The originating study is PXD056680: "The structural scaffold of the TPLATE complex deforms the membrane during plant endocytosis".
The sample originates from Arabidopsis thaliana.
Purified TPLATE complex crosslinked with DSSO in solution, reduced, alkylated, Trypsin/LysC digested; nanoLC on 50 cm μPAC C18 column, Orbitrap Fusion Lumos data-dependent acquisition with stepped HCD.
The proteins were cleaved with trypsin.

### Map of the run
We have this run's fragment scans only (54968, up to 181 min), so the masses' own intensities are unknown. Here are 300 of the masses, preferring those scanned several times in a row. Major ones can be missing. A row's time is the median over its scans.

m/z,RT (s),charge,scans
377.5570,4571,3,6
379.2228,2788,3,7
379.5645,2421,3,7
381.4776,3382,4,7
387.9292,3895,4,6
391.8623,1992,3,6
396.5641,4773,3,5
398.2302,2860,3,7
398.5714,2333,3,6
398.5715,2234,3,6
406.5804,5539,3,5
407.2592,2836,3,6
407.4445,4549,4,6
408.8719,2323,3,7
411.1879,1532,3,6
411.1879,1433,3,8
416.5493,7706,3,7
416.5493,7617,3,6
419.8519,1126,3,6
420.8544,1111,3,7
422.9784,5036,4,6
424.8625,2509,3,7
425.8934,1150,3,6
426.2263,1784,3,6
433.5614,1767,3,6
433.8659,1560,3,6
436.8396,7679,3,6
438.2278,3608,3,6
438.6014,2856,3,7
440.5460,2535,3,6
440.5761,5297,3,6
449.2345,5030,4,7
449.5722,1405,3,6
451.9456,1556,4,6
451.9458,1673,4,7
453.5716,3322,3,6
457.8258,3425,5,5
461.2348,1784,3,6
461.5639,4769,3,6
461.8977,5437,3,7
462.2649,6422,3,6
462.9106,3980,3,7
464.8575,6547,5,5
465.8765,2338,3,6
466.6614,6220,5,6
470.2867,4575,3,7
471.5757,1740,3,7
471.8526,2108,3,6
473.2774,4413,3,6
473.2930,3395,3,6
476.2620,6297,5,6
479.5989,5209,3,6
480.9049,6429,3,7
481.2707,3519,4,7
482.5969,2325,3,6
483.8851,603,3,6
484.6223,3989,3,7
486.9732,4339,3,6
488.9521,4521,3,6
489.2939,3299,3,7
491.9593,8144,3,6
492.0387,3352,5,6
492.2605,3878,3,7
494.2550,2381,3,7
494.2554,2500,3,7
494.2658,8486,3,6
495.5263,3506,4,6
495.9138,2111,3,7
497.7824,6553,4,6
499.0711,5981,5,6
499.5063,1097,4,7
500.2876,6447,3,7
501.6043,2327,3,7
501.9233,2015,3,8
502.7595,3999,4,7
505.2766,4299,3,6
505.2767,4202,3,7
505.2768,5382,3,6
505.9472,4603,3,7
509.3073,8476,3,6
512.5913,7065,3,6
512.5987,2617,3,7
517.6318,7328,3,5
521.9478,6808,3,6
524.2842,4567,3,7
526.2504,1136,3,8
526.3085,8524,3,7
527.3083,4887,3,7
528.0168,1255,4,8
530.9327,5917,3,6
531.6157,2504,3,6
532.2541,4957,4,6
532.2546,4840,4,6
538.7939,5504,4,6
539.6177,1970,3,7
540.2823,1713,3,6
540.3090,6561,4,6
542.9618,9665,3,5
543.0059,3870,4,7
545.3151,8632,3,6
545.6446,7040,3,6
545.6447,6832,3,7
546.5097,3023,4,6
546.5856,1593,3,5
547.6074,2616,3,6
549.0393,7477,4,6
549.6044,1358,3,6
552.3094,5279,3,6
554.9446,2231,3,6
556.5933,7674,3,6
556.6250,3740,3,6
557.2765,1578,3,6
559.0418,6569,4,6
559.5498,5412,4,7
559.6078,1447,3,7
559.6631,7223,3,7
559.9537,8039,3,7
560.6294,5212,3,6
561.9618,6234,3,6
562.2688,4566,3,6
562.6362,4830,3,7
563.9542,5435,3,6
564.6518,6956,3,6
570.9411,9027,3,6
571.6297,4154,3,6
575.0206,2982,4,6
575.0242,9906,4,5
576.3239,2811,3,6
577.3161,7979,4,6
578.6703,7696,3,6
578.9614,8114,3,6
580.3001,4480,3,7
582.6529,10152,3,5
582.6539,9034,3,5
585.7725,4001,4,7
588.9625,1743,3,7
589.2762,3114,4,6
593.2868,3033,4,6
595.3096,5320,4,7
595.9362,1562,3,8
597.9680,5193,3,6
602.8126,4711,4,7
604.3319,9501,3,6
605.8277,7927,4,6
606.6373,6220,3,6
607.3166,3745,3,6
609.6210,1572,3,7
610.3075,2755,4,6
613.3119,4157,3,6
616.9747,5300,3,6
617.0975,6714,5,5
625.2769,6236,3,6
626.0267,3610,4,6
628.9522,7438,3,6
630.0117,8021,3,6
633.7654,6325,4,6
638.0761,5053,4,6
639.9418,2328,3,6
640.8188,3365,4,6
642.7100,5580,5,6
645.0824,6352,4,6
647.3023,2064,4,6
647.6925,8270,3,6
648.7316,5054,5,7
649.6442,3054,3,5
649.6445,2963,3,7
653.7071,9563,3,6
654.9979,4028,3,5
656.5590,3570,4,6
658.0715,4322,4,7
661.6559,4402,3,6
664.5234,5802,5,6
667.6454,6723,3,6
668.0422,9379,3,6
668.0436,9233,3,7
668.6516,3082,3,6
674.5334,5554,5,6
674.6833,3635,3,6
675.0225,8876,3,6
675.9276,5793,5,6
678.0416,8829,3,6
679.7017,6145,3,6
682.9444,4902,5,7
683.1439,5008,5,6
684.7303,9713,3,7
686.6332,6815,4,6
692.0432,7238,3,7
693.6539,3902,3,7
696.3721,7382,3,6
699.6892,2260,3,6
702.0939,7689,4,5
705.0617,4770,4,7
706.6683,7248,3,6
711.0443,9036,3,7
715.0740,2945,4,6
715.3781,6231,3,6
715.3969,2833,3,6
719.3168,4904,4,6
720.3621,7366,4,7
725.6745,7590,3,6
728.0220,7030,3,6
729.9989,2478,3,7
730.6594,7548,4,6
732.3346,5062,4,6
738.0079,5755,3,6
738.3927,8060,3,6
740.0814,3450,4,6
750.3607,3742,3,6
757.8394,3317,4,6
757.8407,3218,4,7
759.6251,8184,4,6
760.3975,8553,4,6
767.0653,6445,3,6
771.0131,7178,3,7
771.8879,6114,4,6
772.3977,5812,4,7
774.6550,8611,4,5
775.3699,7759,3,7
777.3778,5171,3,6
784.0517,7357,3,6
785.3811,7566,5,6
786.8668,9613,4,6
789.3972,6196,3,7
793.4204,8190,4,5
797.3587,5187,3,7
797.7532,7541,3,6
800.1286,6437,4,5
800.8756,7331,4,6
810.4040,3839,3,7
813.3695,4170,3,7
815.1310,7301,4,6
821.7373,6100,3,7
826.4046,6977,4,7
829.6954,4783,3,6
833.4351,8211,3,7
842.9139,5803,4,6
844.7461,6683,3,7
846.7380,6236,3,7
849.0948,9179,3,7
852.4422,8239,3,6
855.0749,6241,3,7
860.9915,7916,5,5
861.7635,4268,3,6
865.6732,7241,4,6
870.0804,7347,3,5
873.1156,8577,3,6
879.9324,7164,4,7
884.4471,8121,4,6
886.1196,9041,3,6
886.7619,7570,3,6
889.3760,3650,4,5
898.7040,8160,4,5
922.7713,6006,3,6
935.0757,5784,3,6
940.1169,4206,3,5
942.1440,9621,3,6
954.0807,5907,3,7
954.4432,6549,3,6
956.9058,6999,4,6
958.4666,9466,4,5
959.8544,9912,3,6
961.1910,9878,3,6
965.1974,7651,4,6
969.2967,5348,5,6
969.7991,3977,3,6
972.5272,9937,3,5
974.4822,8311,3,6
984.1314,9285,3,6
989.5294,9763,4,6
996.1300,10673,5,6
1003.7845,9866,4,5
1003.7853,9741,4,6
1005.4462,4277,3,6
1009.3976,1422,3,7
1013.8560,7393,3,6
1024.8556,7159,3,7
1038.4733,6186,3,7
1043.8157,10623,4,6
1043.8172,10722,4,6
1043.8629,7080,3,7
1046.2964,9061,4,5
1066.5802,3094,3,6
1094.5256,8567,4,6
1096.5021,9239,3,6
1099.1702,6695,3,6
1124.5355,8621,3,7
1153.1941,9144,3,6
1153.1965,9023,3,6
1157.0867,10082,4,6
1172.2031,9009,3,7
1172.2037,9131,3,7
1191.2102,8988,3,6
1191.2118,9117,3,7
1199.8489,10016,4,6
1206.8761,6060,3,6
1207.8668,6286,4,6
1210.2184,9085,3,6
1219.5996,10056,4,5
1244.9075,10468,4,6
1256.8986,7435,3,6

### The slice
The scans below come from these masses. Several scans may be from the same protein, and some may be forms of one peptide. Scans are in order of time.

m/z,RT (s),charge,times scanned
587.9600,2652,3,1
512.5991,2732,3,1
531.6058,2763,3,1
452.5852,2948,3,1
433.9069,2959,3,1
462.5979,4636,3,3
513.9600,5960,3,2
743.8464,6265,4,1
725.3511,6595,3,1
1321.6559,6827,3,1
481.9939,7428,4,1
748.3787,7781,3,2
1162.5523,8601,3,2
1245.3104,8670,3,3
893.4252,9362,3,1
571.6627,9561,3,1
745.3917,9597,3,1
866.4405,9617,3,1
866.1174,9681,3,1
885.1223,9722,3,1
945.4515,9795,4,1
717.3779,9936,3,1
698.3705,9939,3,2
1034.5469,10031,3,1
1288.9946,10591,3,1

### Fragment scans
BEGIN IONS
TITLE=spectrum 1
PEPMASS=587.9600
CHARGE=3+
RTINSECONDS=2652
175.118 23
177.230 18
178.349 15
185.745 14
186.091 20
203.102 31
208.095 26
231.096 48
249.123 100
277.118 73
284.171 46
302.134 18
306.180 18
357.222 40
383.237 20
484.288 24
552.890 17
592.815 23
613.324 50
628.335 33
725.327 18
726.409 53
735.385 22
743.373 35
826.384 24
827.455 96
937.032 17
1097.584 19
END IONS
Annotation: int(ET-CO) 203.10, int(ET) 231.10, a2 249.12, b2 277.12, y2 284.17, int(TEA) 302.13, y3 383.24, y4 484.29, y11++ 592.82, y5 613.32, y12++ 628.34, y6 726.41, y14++ 743.37, y7 827.46, y10 1097.58
Candidates:
- FETEASGNVTLETVHK [99%]
Protein: Nicotinate-nucleotide pyrophosphorylase [carboxylating], chloroplastic (QPT, Q9ZU32)

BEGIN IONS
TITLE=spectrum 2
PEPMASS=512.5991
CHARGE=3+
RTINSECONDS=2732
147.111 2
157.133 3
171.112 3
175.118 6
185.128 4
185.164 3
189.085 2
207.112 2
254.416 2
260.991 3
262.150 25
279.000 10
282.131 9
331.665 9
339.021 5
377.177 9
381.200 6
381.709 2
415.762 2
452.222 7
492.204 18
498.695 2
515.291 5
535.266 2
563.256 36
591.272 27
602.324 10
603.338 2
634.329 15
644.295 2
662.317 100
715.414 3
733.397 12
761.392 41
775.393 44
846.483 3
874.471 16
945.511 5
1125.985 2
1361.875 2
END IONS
Annotation: int(IA-CO) 157.13, int(AV) 171.11, y1 175.12, int(IA) 185.13, y2 262.15, b4++ 282.13, b5++ 331.67, y3 377.18, b6++ 381.20, y4 492.20, b4 563.26, y5 591.27, a5 634.33, y6-H2O 644.30, b5 662.32, a6 733.40, b6 761.39, y7 775.39, a7 846.48, b7 874.47, b8 945.51
Candidates:
- RDYQVVIAVDDSR [99%]
Protein: Midasin (MDN1, A0A1P8AUY4)

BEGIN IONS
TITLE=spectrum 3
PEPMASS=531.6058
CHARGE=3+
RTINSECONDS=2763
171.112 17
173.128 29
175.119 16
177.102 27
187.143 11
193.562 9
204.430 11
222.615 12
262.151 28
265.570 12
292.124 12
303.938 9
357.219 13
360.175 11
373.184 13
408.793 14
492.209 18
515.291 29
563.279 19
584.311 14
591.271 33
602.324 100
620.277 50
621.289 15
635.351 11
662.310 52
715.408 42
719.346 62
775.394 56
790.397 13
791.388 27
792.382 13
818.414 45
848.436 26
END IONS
Against scan 2, the neutral mass is about 57.02 Da heavier. Shared peaks include scan 2's y1, y2, y4, y5 and y7. Shifted by that mass, divided by the ion's charge: that scan's b4 to 620.28, b5 to 719.35, b5++ to 360.18, b6 to 818.41.
Annotation: int(AV) 171.11, y1 175.12, y2 262.15, b5++ 360.18, y4 492.21, y5 591.27, b4 620.28, y6 662.31, b5 719.35, y7 775.39, b6 818.41
Candidates:
- [Carbamidomethyl]-RDYQVVIAVDDSR [65%]
- RD[Carbamidomethyl]YQVVIAVDDSR [5%]
- another sequence or form [30%]
These differ only in where the modification sits.
Protein: Midasin (MDN1, A0A1P8AUY4), if the peptide is right

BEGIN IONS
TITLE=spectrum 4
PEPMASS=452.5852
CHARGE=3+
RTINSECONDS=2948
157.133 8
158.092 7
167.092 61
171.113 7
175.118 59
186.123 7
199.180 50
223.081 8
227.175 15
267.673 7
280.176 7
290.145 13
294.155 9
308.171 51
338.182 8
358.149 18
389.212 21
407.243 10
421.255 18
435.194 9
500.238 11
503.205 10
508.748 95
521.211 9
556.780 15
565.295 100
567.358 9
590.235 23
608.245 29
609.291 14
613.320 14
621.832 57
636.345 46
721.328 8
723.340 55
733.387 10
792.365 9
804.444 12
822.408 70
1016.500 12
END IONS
Annotation: y1-NH3 158.09, y1 175.12, a2 199.18, b2 227.18, b4++ 267.67, int(LH[Carbamidomethyl]-CO) 280.18, y2 290.15, int(H[Carbamidomethyl]V) 294.16, int(LH[Carbamidomethyl]) 308.17, y3 389.21, int(LH[Carbamidomethyl]V) 407.24, int(LLH[Carbamidomethyl]) 421.26, y8-NH3++ 500.24, y8++ 508.75, y9-NH3++ 556.78, y9++ 565.30, y5 609.29, y10-NH3++ 613.32, y10++ 621.83, y6 723.34, y7 822.41
Candidates:
- ILLH[Carbamidomethyl]VNGYVDR [90%]
Protein: Syndetin (At2g27900, A0A178VVF6)

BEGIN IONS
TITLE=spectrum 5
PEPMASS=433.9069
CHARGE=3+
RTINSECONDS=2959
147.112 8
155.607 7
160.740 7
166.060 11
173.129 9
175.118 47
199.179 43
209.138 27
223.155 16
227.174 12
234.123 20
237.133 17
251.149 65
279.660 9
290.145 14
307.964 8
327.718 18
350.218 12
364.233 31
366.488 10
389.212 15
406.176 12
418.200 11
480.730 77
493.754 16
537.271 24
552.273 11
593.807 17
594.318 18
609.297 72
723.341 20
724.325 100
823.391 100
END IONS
Relative to scan 4, this peptide measures about 56.03 Da lighter. Shared peaks include scan 4's b2, y1, y2, y3 and y5. Shifted by that mass, divided by the ion's charge: scan 4's y8++ to 480.73, y9++ to 537.27, y10++ to 593.81.
Annotation: y1 175.12, a2 199.18, int(HV-CO) 209.14, int(LH-CO) 223.16, b2 227.17, int(HV) 237.13, int(LH) 251.15, y2 290.15, int(LHV) 350.22, int(LLH) 364.23, y3 389.21, y8++ 480.73, y9++ 537.27, y4 552.27, y10++ 593.81, y5 609.30, y6 724.33, y7 823.39
Candidates:
- ILLHVN[Deamidated]GYVDR [99%]
Protein: Syndetin (At2g27900, A0A178VVF6)

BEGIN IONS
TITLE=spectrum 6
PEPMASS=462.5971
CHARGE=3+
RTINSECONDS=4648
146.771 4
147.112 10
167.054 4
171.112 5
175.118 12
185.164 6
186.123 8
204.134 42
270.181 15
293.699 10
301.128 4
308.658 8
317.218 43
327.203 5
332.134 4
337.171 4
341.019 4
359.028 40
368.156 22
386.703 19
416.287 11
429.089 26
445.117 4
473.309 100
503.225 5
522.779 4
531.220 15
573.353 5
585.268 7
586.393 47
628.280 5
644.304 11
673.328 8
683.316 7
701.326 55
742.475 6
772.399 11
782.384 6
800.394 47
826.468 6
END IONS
Annotation: y1 147.11, int(LG) 171.11, y2-H2O 186.12, y2 204.13, int(LGV) 270.18, y6++ 293.70, int(HY) 301.13, y3 317.22, int(GVLG) 327.20, b3 368.16, y4 416.29, y5 473.31, a4 503.23, b4 531.22, y6 586.39, b5 644.30, a6 673.33, b6-H2O 683.32, b6 701.33, a7 772.40, b7-H2O 782.38, b7 800.39
Candidates:
- TEHYLGVLGVLGK [99%]
Protein: Pentatricopeptide repeat-containing protein At2g15690, mitochondrial (PCMP-H66, Q9ZQE5)

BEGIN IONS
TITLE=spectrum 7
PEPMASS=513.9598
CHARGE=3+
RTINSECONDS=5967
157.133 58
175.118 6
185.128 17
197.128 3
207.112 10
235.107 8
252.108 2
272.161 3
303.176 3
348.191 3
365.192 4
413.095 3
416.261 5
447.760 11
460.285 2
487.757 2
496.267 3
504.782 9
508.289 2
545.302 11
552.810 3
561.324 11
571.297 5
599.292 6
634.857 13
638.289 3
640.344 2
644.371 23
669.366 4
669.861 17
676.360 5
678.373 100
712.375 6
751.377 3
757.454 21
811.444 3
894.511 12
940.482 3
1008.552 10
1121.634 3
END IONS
Annotation: a2 157.13, y1 175.12, b2 185.13, int(SF-CO) 207.11, int(SF) 235.11, int(NH) 252.11, b3 272.16, y2 303.18, int(ISF) 348.19, int(LNH) 365.19, y3 416.26, y7++ 447.76, y8-NH3++ 496.27, y8++ 504.78, y4 545.30, y9-NH3++ 552.81, y9++ 561.32, y10++ 634.86, y5 644.37, y11-H2O++ 669.37, y11-NH3++ 669.86, y11++ 678.37, y6 757.45, y7 894.51, y8 1008.55, y9 1121.63
Candidates:
- AISFLNHLVEIQR [99%]
Protein: Midasin (MDN1, A0A1P8AUY4)

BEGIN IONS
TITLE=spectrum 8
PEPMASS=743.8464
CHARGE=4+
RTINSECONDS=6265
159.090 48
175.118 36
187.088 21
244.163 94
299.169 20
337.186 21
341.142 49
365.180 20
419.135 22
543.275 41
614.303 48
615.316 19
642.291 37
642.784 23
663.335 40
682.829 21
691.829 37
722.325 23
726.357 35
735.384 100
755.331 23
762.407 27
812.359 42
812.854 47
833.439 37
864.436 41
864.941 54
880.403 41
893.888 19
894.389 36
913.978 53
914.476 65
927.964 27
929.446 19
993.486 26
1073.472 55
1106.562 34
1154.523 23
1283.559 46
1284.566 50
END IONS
Annotation: immonium W 159.09, y2 244.16, int(PEN) 341.14, y5 543.28, y6 614.30, b10++ 642.29, b12++ 755.33, b13++ 812.36, b13++ isotope 812.85, b14++ 893.89, b7 894.39, y8 929.45, y10 1073.47, b9 1154.52, b10 1283.56, b10 isotope 1284.57
Candidates:
- FHQETHNFLEPENYIGSWEAPSDPK [90%]
Protein: Stress response NST1-like protein (AXX17_At5g47930, A0A178UK08)

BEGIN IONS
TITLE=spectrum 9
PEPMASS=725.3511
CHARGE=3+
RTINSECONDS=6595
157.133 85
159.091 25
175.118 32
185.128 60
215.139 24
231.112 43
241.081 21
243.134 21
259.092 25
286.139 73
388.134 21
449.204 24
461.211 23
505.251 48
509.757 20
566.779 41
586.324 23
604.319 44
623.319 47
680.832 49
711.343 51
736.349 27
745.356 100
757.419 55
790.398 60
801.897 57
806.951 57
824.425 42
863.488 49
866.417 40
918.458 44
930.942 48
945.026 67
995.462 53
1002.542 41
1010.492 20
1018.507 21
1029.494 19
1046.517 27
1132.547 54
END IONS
Annotation: a2 157.13, y1 175.12, b2 185.13, int(LE-CO) 215.14, int(EE-H2O) 241.08, int(LE) 243.13, int(EE) 259.09, int(DIG) 286.14, int(EEE) 388.13, y8++ 509.76, y10++ 566.78, y11++ 623.32, y12++ 680.83, y6 711.34, y13-H2O++ 736.35, y13++ 745.36, y14++ 801.90, y7 824.43, y15++ 866.42, y16++ 930.94, y17++ 995.46, y8 1018.51, y10 1132.55
Candidates:
- ALEEEIEDIGGH[Carbamidomethyl]LNAYTSR [75%]
- another sequence or form [25%]
Protein: Probable mitochondrial-processing peptidase subunit beta, mitochondrial (MPPbeta, Q42290), if the peptide is right

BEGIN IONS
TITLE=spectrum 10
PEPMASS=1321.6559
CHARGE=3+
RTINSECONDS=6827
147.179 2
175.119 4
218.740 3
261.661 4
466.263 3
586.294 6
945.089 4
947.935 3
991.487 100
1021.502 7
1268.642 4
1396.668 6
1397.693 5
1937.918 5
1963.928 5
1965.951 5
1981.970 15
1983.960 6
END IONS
Annotation: -
Candidates: unknown

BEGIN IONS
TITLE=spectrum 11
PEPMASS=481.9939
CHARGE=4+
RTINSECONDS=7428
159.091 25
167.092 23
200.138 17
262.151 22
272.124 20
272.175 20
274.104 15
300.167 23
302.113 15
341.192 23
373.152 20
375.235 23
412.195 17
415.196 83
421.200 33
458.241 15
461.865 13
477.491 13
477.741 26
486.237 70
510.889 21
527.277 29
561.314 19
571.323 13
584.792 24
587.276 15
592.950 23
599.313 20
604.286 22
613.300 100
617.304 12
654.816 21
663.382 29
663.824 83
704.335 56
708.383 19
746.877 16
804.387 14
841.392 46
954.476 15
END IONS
Annotation: immonium W 159.09, int(GDV) 272.12, a2 272.18, int(TGD) 274.10, b2 300.17, int(WD) 302.11, y2 341.19, int(WDA) 373.15, y6-H2O++ 412.20, b3 415.20, y6++ 421.20, a4 458.24, p-H2O++++ 477.49, y7++ 477.74, b4 486.24, y8++ 527.28, a5 571.32, y9++ 584.79, b5 599.31, y10++ 613.30, y4 617.30, y11-H2O++ 654.82, y11++ 663.82, y5 704.34, y13-H2O++ 746.88, y14-H2O++ 804.39, y6 841.39, y7 954.48
Candidates:
- LWDALTGDVLHSFEH[Carbamidomethyl]K [75%]
- another sequence or form [25%]
Protein: Serine-threonine kinase receptor-associated protein (At1g52730, Q9SSS7), if the peptide is right

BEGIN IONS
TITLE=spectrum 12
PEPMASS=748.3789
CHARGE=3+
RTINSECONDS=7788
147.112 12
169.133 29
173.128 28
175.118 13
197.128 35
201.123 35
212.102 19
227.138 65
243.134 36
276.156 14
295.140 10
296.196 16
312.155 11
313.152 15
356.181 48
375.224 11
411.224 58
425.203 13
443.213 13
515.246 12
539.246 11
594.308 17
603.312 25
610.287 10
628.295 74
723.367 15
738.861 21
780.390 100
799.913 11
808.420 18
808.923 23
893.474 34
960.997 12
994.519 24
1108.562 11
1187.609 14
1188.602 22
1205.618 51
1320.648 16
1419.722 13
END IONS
Annotation: y1 147.11, int(PV-CO) 169.13, int(PV) 197.13, int(PN) 212.10, b2 227.14, int(LE) 243.13, y2 276.16, int(PNT-H2O) 295.14, int(PVV) 296.20, int(VDP) 312.16, int(PNT) 313.15, b3 356.18, y3 375.22, int(PVVD) 411.22, b4-H2O 425.20, b4 443.21, b5-H2O 539.25, y11-H2O++ 594.31, y11++ 603.31, b6-H2O 610.29, b6 628.30, y6 723.37, y7 780.39, y15-NH3++ 799.91, y15++ 808.42, y15++ isotope 808.92, y8 893.47, y9 994.52, y10 1108.56, y11-H2O 1187.61, y11 1205.62, y12 1320.65, y13 1419.72
Candidates:
- [Acetyl]-ALESNAPVVDPNTIGNSFVEK [99%]
Protein: At1g13730 (At1g13730, Q9LMX6)

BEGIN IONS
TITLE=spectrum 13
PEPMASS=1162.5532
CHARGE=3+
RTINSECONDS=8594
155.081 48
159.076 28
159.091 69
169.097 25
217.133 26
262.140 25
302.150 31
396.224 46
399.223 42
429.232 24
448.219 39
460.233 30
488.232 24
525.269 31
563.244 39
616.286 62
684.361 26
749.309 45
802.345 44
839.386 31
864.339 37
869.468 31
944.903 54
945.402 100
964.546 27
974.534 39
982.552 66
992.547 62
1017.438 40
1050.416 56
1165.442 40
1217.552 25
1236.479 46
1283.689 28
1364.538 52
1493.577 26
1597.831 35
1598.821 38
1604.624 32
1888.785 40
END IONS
Annotation: -
Candidates: unassigned

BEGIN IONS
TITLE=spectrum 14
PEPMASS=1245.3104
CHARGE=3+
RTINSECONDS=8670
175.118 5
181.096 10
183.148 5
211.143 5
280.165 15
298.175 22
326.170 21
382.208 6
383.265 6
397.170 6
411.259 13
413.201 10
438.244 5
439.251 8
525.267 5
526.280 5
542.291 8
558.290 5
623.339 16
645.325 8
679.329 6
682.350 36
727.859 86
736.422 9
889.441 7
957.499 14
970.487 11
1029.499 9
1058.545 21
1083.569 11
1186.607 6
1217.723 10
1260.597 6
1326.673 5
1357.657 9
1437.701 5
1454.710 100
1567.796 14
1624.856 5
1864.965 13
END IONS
Annotation: -
Candidates: unassigned

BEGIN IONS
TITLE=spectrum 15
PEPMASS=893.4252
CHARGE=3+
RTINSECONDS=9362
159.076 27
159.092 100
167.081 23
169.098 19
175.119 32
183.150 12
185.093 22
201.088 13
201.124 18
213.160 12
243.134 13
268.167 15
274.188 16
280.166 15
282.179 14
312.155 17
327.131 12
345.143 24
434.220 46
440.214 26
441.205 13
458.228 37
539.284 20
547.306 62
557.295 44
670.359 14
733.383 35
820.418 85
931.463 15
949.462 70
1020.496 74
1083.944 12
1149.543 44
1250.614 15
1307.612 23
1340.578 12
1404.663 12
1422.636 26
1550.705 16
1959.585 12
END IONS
Annotation: b2 159.08, immonium W 159.09, y1 175.12, int(EA) 201.09, int(SL) 201.12, int(LV) 213.16, int(IE) 243.13, y2 274.19, b4-H2O 327.13, b4 345.14, y3 434.22, b5-H2O 440.21, b5 458.23, b6-H2O 539.28, y4 547.31, b6 557.30, y5 733.38, y6 820.42, y7 949.46, y8 1020.50, y9 1149.54, y11 1307.61, y12 1422.64, y13 1550.71
Candidates:
- SAADLVIESLEQDGTEAESWLC[Carbamidomethyl]VR [99%]
Protein: Transcription factor 25 (At2g46900, A0A178VSX5)

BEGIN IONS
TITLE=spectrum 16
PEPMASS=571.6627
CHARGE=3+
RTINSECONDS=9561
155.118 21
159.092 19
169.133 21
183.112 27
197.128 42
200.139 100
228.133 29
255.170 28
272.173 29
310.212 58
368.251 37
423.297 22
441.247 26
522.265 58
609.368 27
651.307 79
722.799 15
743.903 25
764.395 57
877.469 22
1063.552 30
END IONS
Annotation: immonium W 159.09, int(PV-CO) 169.13, int(PV) 197.13, a2 200.14, b2 228.13, y2 272.17, int(IPV) 310.21, int(IPVI) 423.30, y4 522.27, y5 651.31, y6 764.40, y7 877.47, y8 1063.55
Candidates:
- NIPVIIWLLESYPR [99%]
Protein: Protein ELC (ELC, Q9LHG8)

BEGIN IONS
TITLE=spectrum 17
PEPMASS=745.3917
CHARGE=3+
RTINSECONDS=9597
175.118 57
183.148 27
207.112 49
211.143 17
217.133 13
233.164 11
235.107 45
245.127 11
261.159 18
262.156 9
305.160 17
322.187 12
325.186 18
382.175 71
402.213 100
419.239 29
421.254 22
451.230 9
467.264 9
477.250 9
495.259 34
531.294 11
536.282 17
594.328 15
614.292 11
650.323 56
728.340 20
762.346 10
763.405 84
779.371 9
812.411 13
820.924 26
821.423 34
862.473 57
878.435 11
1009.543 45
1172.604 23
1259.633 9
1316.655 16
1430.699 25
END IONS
Annotation: y1 175.12, int(PL-CO) 183.15, a2 207.11, int(PL) 211.14, int(FL-CO) 233.16, b2 235.11, int(FL) 261.16, y2-NH3 305.16, y2 322.19, int(PLN) 325.19, b3 382.18, y3 421.25, a4 467.26, b4-H2O 477.25, b4 495.26, y4 536.28, b5 594.33, y5 650.32, y6 763.41, y14-NH3++ 812.41, y14++ 820.92, y14++ isotope 821.42, y7 862.47, y8 1009.54, y9 1172.60, y10 1259.63, y11 1316.66, y12 1430.70
Candidates:
- SFFLVPLNGSYFVLNDVFR [99%]
Protein: At1g13730 (At1g13730, Q9LMX6)

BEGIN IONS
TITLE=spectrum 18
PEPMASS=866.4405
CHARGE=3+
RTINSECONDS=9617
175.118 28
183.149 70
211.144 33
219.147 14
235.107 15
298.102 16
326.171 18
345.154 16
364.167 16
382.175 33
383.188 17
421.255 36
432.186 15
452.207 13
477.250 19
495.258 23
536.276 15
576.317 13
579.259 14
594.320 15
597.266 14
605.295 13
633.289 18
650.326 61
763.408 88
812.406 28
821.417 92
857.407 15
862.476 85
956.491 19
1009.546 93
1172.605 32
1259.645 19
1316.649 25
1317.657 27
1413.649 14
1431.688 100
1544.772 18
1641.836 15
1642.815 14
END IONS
Relative to scan 17, the neutral mass is about 363.15 Da heavier. Recurring here: scan 17's y4, y5, y6, y7, y8, y9, y10 and y11.
Annotation: y1 175.12, int(PL-CO) 183.15, int(PL) 211.14, b2 235.11, int(PLN[Deamidated]) 326.17, b3-H2O 345.15, int(SFF-H2O) 364.17, int(SFF) 382.18, y3 421.26, b4-H2O 432.19, int(SFFL) 495.26, y4 536.28, b5-H2O 579.26, b5 597.27, y5-NH3 633.29, y5 650.33, y6 763.41, y14-H2O++ 812.41, y14++ 821.42, b7 857.41, y7 862.48, b8 956.49, y8 1009.55, y9 1172.61, y10 1259.65, y11 1316.65, y11 isotope 1317.66, y12 1431.69, y13 1544.77, y14 1641.84
Candidates:
- FSQSFFLVPLN[Deamidated]GSYFVLNDVFR [95%]
Protein: At1g13730 (At1g13730, Q9LMX6)

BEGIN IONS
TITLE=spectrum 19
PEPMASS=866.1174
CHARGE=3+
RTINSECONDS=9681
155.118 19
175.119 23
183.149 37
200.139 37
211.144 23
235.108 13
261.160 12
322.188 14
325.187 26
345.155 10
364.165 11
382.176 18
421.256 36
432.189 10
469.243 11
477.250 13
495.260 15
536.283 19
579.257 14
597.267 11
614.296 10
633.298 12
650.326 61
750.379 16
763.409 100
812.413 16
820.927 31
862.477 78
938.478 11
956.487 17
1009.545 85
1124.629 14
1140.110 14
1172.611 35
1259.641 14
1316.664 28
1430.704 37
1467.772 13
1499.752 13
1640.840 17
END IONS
Compared with scan 18, the neutral mass is about 0.97 Da lighter. Recurring here: scan 18's y4, y5, y6, y7, y8, y9, y10 and y11. Shifted by that mass, divided by the ion's charge: that scan's y12 to 1430.70, y14 to 1640.84, y14++ to 820.93.
Annotation: y1 175.12, int(PL-CO) 183.15, int(PL) 211.14, b2 235.11, int(FL) 261.16, y2 322.19, int(PLN) 325.19, b3-H2O 345.16, int(SFF-H2O) 364.17, int(SFF) 382.18, y3 421.26, b4-H2O 432.19, int(PLNGS) 469.24, int(SFFL) 495.26, y4 536.28, b5-H2O 579.26, b5 597.27, y5-NH3 633.30, y5 650.33, y6 763.41, y14-NH3++ 812.41, y14++ 820.93, y7 862.48, b8-H2O 938.48, b8 956.49, y8 1009.55, y9 1172.61, y10 1259.64, y11 1316.66, y12 1430.70, y14 1640.84
Candidates:
- FSQSFFLVPLNGSYFVLNDVFR [99%]
Protein: At1g13730 (At1g13730, Q9LMX6)

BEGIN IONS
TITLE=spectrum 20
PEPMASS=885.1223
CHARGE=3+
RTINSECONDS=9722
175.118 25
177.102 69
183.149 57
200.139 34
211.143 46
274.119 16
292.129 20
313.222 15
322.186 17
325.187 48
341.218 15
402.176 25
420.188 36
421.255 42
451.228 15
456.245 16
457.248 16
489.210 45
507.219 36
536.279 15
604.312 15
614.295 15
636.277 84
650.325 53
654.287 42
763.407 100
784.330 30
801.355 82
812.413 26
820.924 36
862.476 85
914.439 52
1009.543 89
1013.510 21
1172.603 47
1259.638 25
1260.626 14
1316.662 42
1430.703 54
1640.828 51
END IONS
Compared with scan 19, this peptide measures about 57.01 Da heavier. Recurring here: scan 19's y7, y8, y9, y10, y11, y12, y14 and y14++. Moved by the same mass: scan 19's b2 to 292.13, b5 to 654.29, b8 to 1013.51.
Annotation: y1 175.12, a1 177.10, int(PL-CO) 183.15, int(PL) 211.14, b2-H2O 274.12, b2 292.13, y2 322.19, int(PLN) 325.19, b3-H2O 402.18, b3 420.19, y3 421.26, b4-H2O 489.21, b4 507.22, y4 536.28, b5-H2O 636.28, y5 650.33, b5 654.29, y6 763.41, b6-NH3 784.33, b6 801.36, y14-NH3++ 812.41, y14++ 820.92, y7 862.48, b7 914.44, y8 1009.54, b8 1013.51, y9 1172.60, y10 1259.64, y11 1316.66, y12 1430.70, y14 1640.83
Candidates:
- [Carbamidomethyl]-FSQSFFLVPLNGSYFVLNDVFR [75%]
- another sequence or form [25%]
Protein: At1g13730 (At1g13730, Q9LMX6), if the peptide is right

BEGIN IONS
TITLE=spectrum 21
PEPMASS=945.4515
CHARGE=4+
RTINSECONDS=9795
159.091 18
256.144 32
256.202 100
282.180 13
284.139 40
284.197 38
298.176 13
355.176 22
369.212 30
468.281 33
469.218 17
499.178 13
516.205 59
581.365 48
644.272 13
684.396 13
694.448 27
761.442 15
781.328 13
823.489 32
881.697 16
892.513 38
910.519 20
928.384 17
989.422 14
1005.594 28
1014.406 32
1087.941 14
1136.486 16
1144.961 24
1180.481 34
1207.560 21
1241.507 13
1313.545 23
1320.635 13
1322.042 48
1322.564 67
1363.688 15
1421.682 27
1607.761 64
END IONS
Annotation: immonium W 159.09, int(PW-CO) 256.14, int(PLA) 282.18, int(PW) 284.14, int(LAV) 284.20, b3 298.18, int(PWA) 355.18, b4 369.21, b5 468.28, int(PWAN) 469.22, y5-NH3 499.18, y5 516.21, b6 581.37, b7 694.45, y7 781.33, b8 823.49, y24+++ 881.70, b9-H2O 892.51, b9 910.52, y17++ 928.38, y9 989.42, b10-H2O 1005.59, y19++ 1014.41, y20++ 1087.94, y21++ 1144.96, y22++ 1180.48, y11 1241.51, y24-NH3++ 1313.55, y24++ 1322.04
Candidates:
- SPLAVLIESILPWANFGDGEDEIAHDAHHQPDNNG [99%]
Protein: Transcription factor 25 (At2g46900, A0A178VSX5)

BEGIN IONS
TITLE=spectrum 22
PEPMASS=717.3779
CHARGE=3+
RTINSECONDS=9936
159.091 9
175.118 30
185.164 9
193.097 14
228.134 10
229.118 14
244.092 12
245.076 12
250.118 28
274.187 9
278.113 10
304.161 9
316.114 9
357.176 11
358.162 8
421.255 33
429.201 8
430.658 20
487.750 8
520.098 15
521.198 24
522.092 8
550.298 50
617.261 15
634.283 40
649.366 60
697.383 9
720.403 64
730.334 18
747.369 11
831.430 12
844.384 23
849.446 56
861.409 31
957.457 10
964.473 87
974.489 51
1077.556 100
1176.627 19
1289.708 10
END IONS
Annotation: y1 175.12, int(LN) 228.13, int(LD) 229.12, int(DQ) 244.09, int(DE) 245.08, a2 250.12, y2 274.19, b2 278.11, int(DEA) 316.11, int(DQL) 357.18, int(LDE) 358.16, y3 421.26, int(LDEA) 429.20, b4 521.20, y4 550.30, b5-NH3 617.26, b5 634.28, y5 649.37, y6 720.40, b6-NH3 730.33, b6 747.37, y7-H2O 831.43, b7-NH3 844.38, y7 849.45, b7 861.41, y8 964.47, b8 974.49, y9 1077.56, y10 1176.63, y11 1289.71
Candidates:
- [Carbamidomethyl]-GYDQLLNLVLDEAVEFVR [25%]
- GYD[Carbamidomethyl]QLLNLVLDEAVEFVR [5%]
- another sequence or form [70%]
These differ only in where the modification sits.
Protein: Sm-like protein LSM7 (LSM7, Q9SI54), if the peptide is right

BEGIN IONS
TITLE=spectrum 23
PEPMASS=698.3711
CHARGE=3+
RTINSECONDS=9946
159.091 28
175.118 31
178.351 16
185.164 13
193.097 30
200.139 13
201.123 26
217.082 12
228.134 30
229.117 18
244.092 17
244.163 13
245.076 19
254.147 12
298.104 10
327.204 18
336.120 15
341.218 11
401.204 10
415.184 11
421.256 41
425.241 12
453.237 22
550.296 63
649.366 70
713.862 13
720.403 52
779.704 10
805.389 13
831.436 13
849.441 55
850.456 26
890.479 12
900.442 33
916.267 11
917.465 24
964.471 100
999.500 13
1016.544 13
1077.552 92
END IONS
Annotation: y1 175.12, a2 193.10, int(LN-CO) 200.14, int(LD-CO) 201.12, int(DE-CO) 217.08, int(LN) 228.13, int(LD) 229.12, int(DQ) 244.09, int(DE) 245.08, int(NLV) 327.20, b3 336.12, int(LLN) 341.22, int(DEAV) 415.18, y3 421.26, y4 550.30, y5 649.37, y6 720.40, y7-H2O 831.44, y7 849.44, b8-NH3 900.44, b8 917.47, y8 964.47, b9-NH3 999.50, b9 1016.54, y9 1077.55
Candidates:
- GYDQLLNLVLDEAVEFVR [99%]
Protein: Sm-like protein LSM7 (LSM7, Q9SI54)

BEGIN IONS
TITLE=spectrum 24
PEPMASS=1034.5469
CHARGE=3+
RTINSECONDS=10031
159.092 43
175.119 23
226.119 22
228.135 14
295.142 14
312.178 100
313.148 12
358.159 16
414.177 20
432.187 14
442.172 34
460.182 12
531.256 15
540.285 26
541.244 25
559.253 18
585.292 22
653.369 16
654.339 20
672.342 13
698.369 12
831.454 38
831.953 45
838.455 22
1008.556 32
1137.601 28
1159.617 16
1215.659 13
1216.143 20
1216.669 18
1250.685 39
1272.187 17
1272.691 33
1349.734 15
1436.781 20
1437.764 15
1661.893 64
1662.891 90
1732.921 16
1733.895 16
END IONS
Annotation: immonium W 159.09, y1 175.12, int(PQ) 226.12, int(LN) 228.14, int(PQS-H2O) 295.14, y2 312.18, int(PQS) 313.15, int(LDE) 358.16, a4 432.19, b4-H2O 442.17, b4 460.18, a5 531.26, y4 540.29, b5-H2O 541.24, b5 559.25, y5 653.37, b6 672.34, y15++ 831.45, y15++ isotope 831.95, y7 838.46, y9 1008.56, y10 1137.60, y22++ 1215.66, y11 1250.69, y23++ 1272.19, y23++ isotope 1272.69, y12 1349.73, y13 1436.78, y15 1661.89, y15 isotope 1662.89, y16 1732.92
Candidates:
- EGSWVLLDELNLAPQSVLEGLNAILDHR [99%]
Protein: Midasin (MDN1, A0A1P8AUY4)

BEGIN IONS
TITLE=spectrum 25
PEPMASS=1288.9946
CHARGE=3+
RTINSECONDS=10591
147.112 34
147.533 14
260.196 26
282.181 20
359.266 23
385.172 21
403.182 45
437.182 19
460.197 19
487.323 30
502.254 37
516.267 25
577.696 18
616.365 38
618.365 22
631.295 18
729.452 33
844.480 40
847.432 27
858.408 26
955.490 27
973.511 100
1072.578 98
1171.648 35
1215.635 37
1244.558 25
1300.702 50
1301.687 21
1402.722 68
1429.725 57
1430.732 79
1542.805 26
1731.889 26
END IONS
Annotation: y1 147.11, y2 260.20, y3 359.27, b4-H2O 385.17, b4 403.18, y4 487.32, b5 516.27, y5 616.37, int(PLFFL) 618.37, y6 729.45, y7 844.48, b8 858.41, b9 955.49, y8 973.51, y9 1072.58, y10 1171.65, b11 1215.64, y11 1300.70, y12 1429.73, y12 isotope 1430.73, y13 1542.81, y30++ 1731.89
Candidates:
- IDSSLVENPLFFLNDSETLSTLEEVVEDLEQVLK [99%]
Protein: Midasin (MDN1, A0A1P8AUY4)

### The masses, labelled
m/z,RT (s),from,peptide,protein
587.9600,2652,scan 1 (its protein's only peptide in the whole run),FETEASGNVTLETVHK,QPT (rests on one peptide)
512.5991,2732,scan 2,RDYQVVIAVDDSR,MDN1
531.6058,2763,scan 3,[Carbamidomethyl]-RDYQVVIAVDDSR (uncertain),"MDN1, if the peptide is right"
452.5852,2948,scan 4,ILLH[Carbamidomethyl]VNGYVDR,Syndetin (A0A178VVF6)
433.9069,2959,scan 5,ILLHVN[Deamidated]GYVDR,Syndetin (A0A178VVF6)
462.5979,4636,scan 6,TEHYLGVLGVLGK,PCMP-H66
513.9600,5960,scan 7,AISFLNHLVEIQR,MDN1
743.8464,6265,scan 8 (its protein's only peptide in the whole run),FHQETHNFLEPENYIGSWEAPSDPK,Stress response NST1-like protein (A0A178UK08) (rests on one peptide)
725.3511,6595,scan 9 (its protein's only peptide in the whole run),ALEEEIEDIGGH[Carbamidomethyl]LNAYTSR (uncertain),"MPPbeta, if the peptide is right (rests on one peptide)"
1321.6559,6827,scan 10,unknown,-
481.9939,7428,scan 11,LWDALTGDVLHSFEH[Carbamidomethyl]K (uncertain),"Serine-threonine kinase receptor-associated protein (Q9SSS7), if the peptide is right"
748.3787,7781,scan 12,[Acetyl]-ALESNAPVVDPNTIGNSFVEK,At1g13730 (Q9LMX6)
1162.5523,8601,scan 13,unknown,-
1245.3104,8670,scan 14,unknown,-
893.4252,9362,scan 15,SAADLVIESLEQDGTEAESWLC[Carbamidomethyl]VR,Transcription factor 25 (A0A178VSX5)
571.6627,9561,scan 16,NIPVIIWLLESYPR,ELC
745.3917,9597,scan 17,SFFLVPLNGSYFVLNDVFR,At1g13730 (Q9LMX6)
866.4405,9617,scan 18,FSQSFFLVPLN[Deamidated]GSYFVLNDVFR,At1g13730 (Q9LMX6)
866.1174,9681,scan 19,FSQSFFLVPLNGSYFVLNDVFR,At1g13730 (Q9LMX6)
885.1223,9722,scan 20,[Carbamidomethyl]-FSQSFFLVPLNGSYFVLNDVFR (uncertain),"At1g13730 (Q9LMX6), if the peptide is right"
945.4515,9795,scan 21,SPLAVLIESILPWANFGDGEDEIAHDAHHQPDNNG,Transcription factor 25 (A0A178VSX5)
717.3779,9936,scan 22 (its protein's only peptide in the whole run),[Carbamidomethyl]-GYDQLLNLVLDEAVEFVR (only a guess),"LSM7, if the peptide is right (rests on one peptide)"
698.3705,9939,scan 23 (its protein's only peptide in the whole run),GYDQLLNLVLDEAVEFVR,LSM7 (rests on one peptide)
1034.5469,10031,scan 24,EGSWVLLDELNLAPQSVLEGLNAILDHR,MDN1
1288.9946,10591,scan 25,IDSSLVENPLFFLNDSETLSTLEEVVEDLEQVLK,MDN1

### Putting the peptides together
- Scans 2, 7, 24 and 25: 4 peptides of Midasin (MDN1, A0A1P8AUY4). These scans cover residues 1849-1876, 2187-2220, 4180-4192 and 5183-5195 of its 5400 residues. Scan 3 may belong here too.
- Scans 12, 17, 18 and 19: 3 peptides of At1g13730 (At1g13730, Q9LMX6). These scans cover residues 2-22 and 109-130 of its 428 residues. Scan 20 may belong here too.
- Scans 15 and 21: 2 peptides of Transcription factor 25 (At2g46900, A0A178VSX5). These scans cover residues 501-524 and 593-627 of its 627 residues.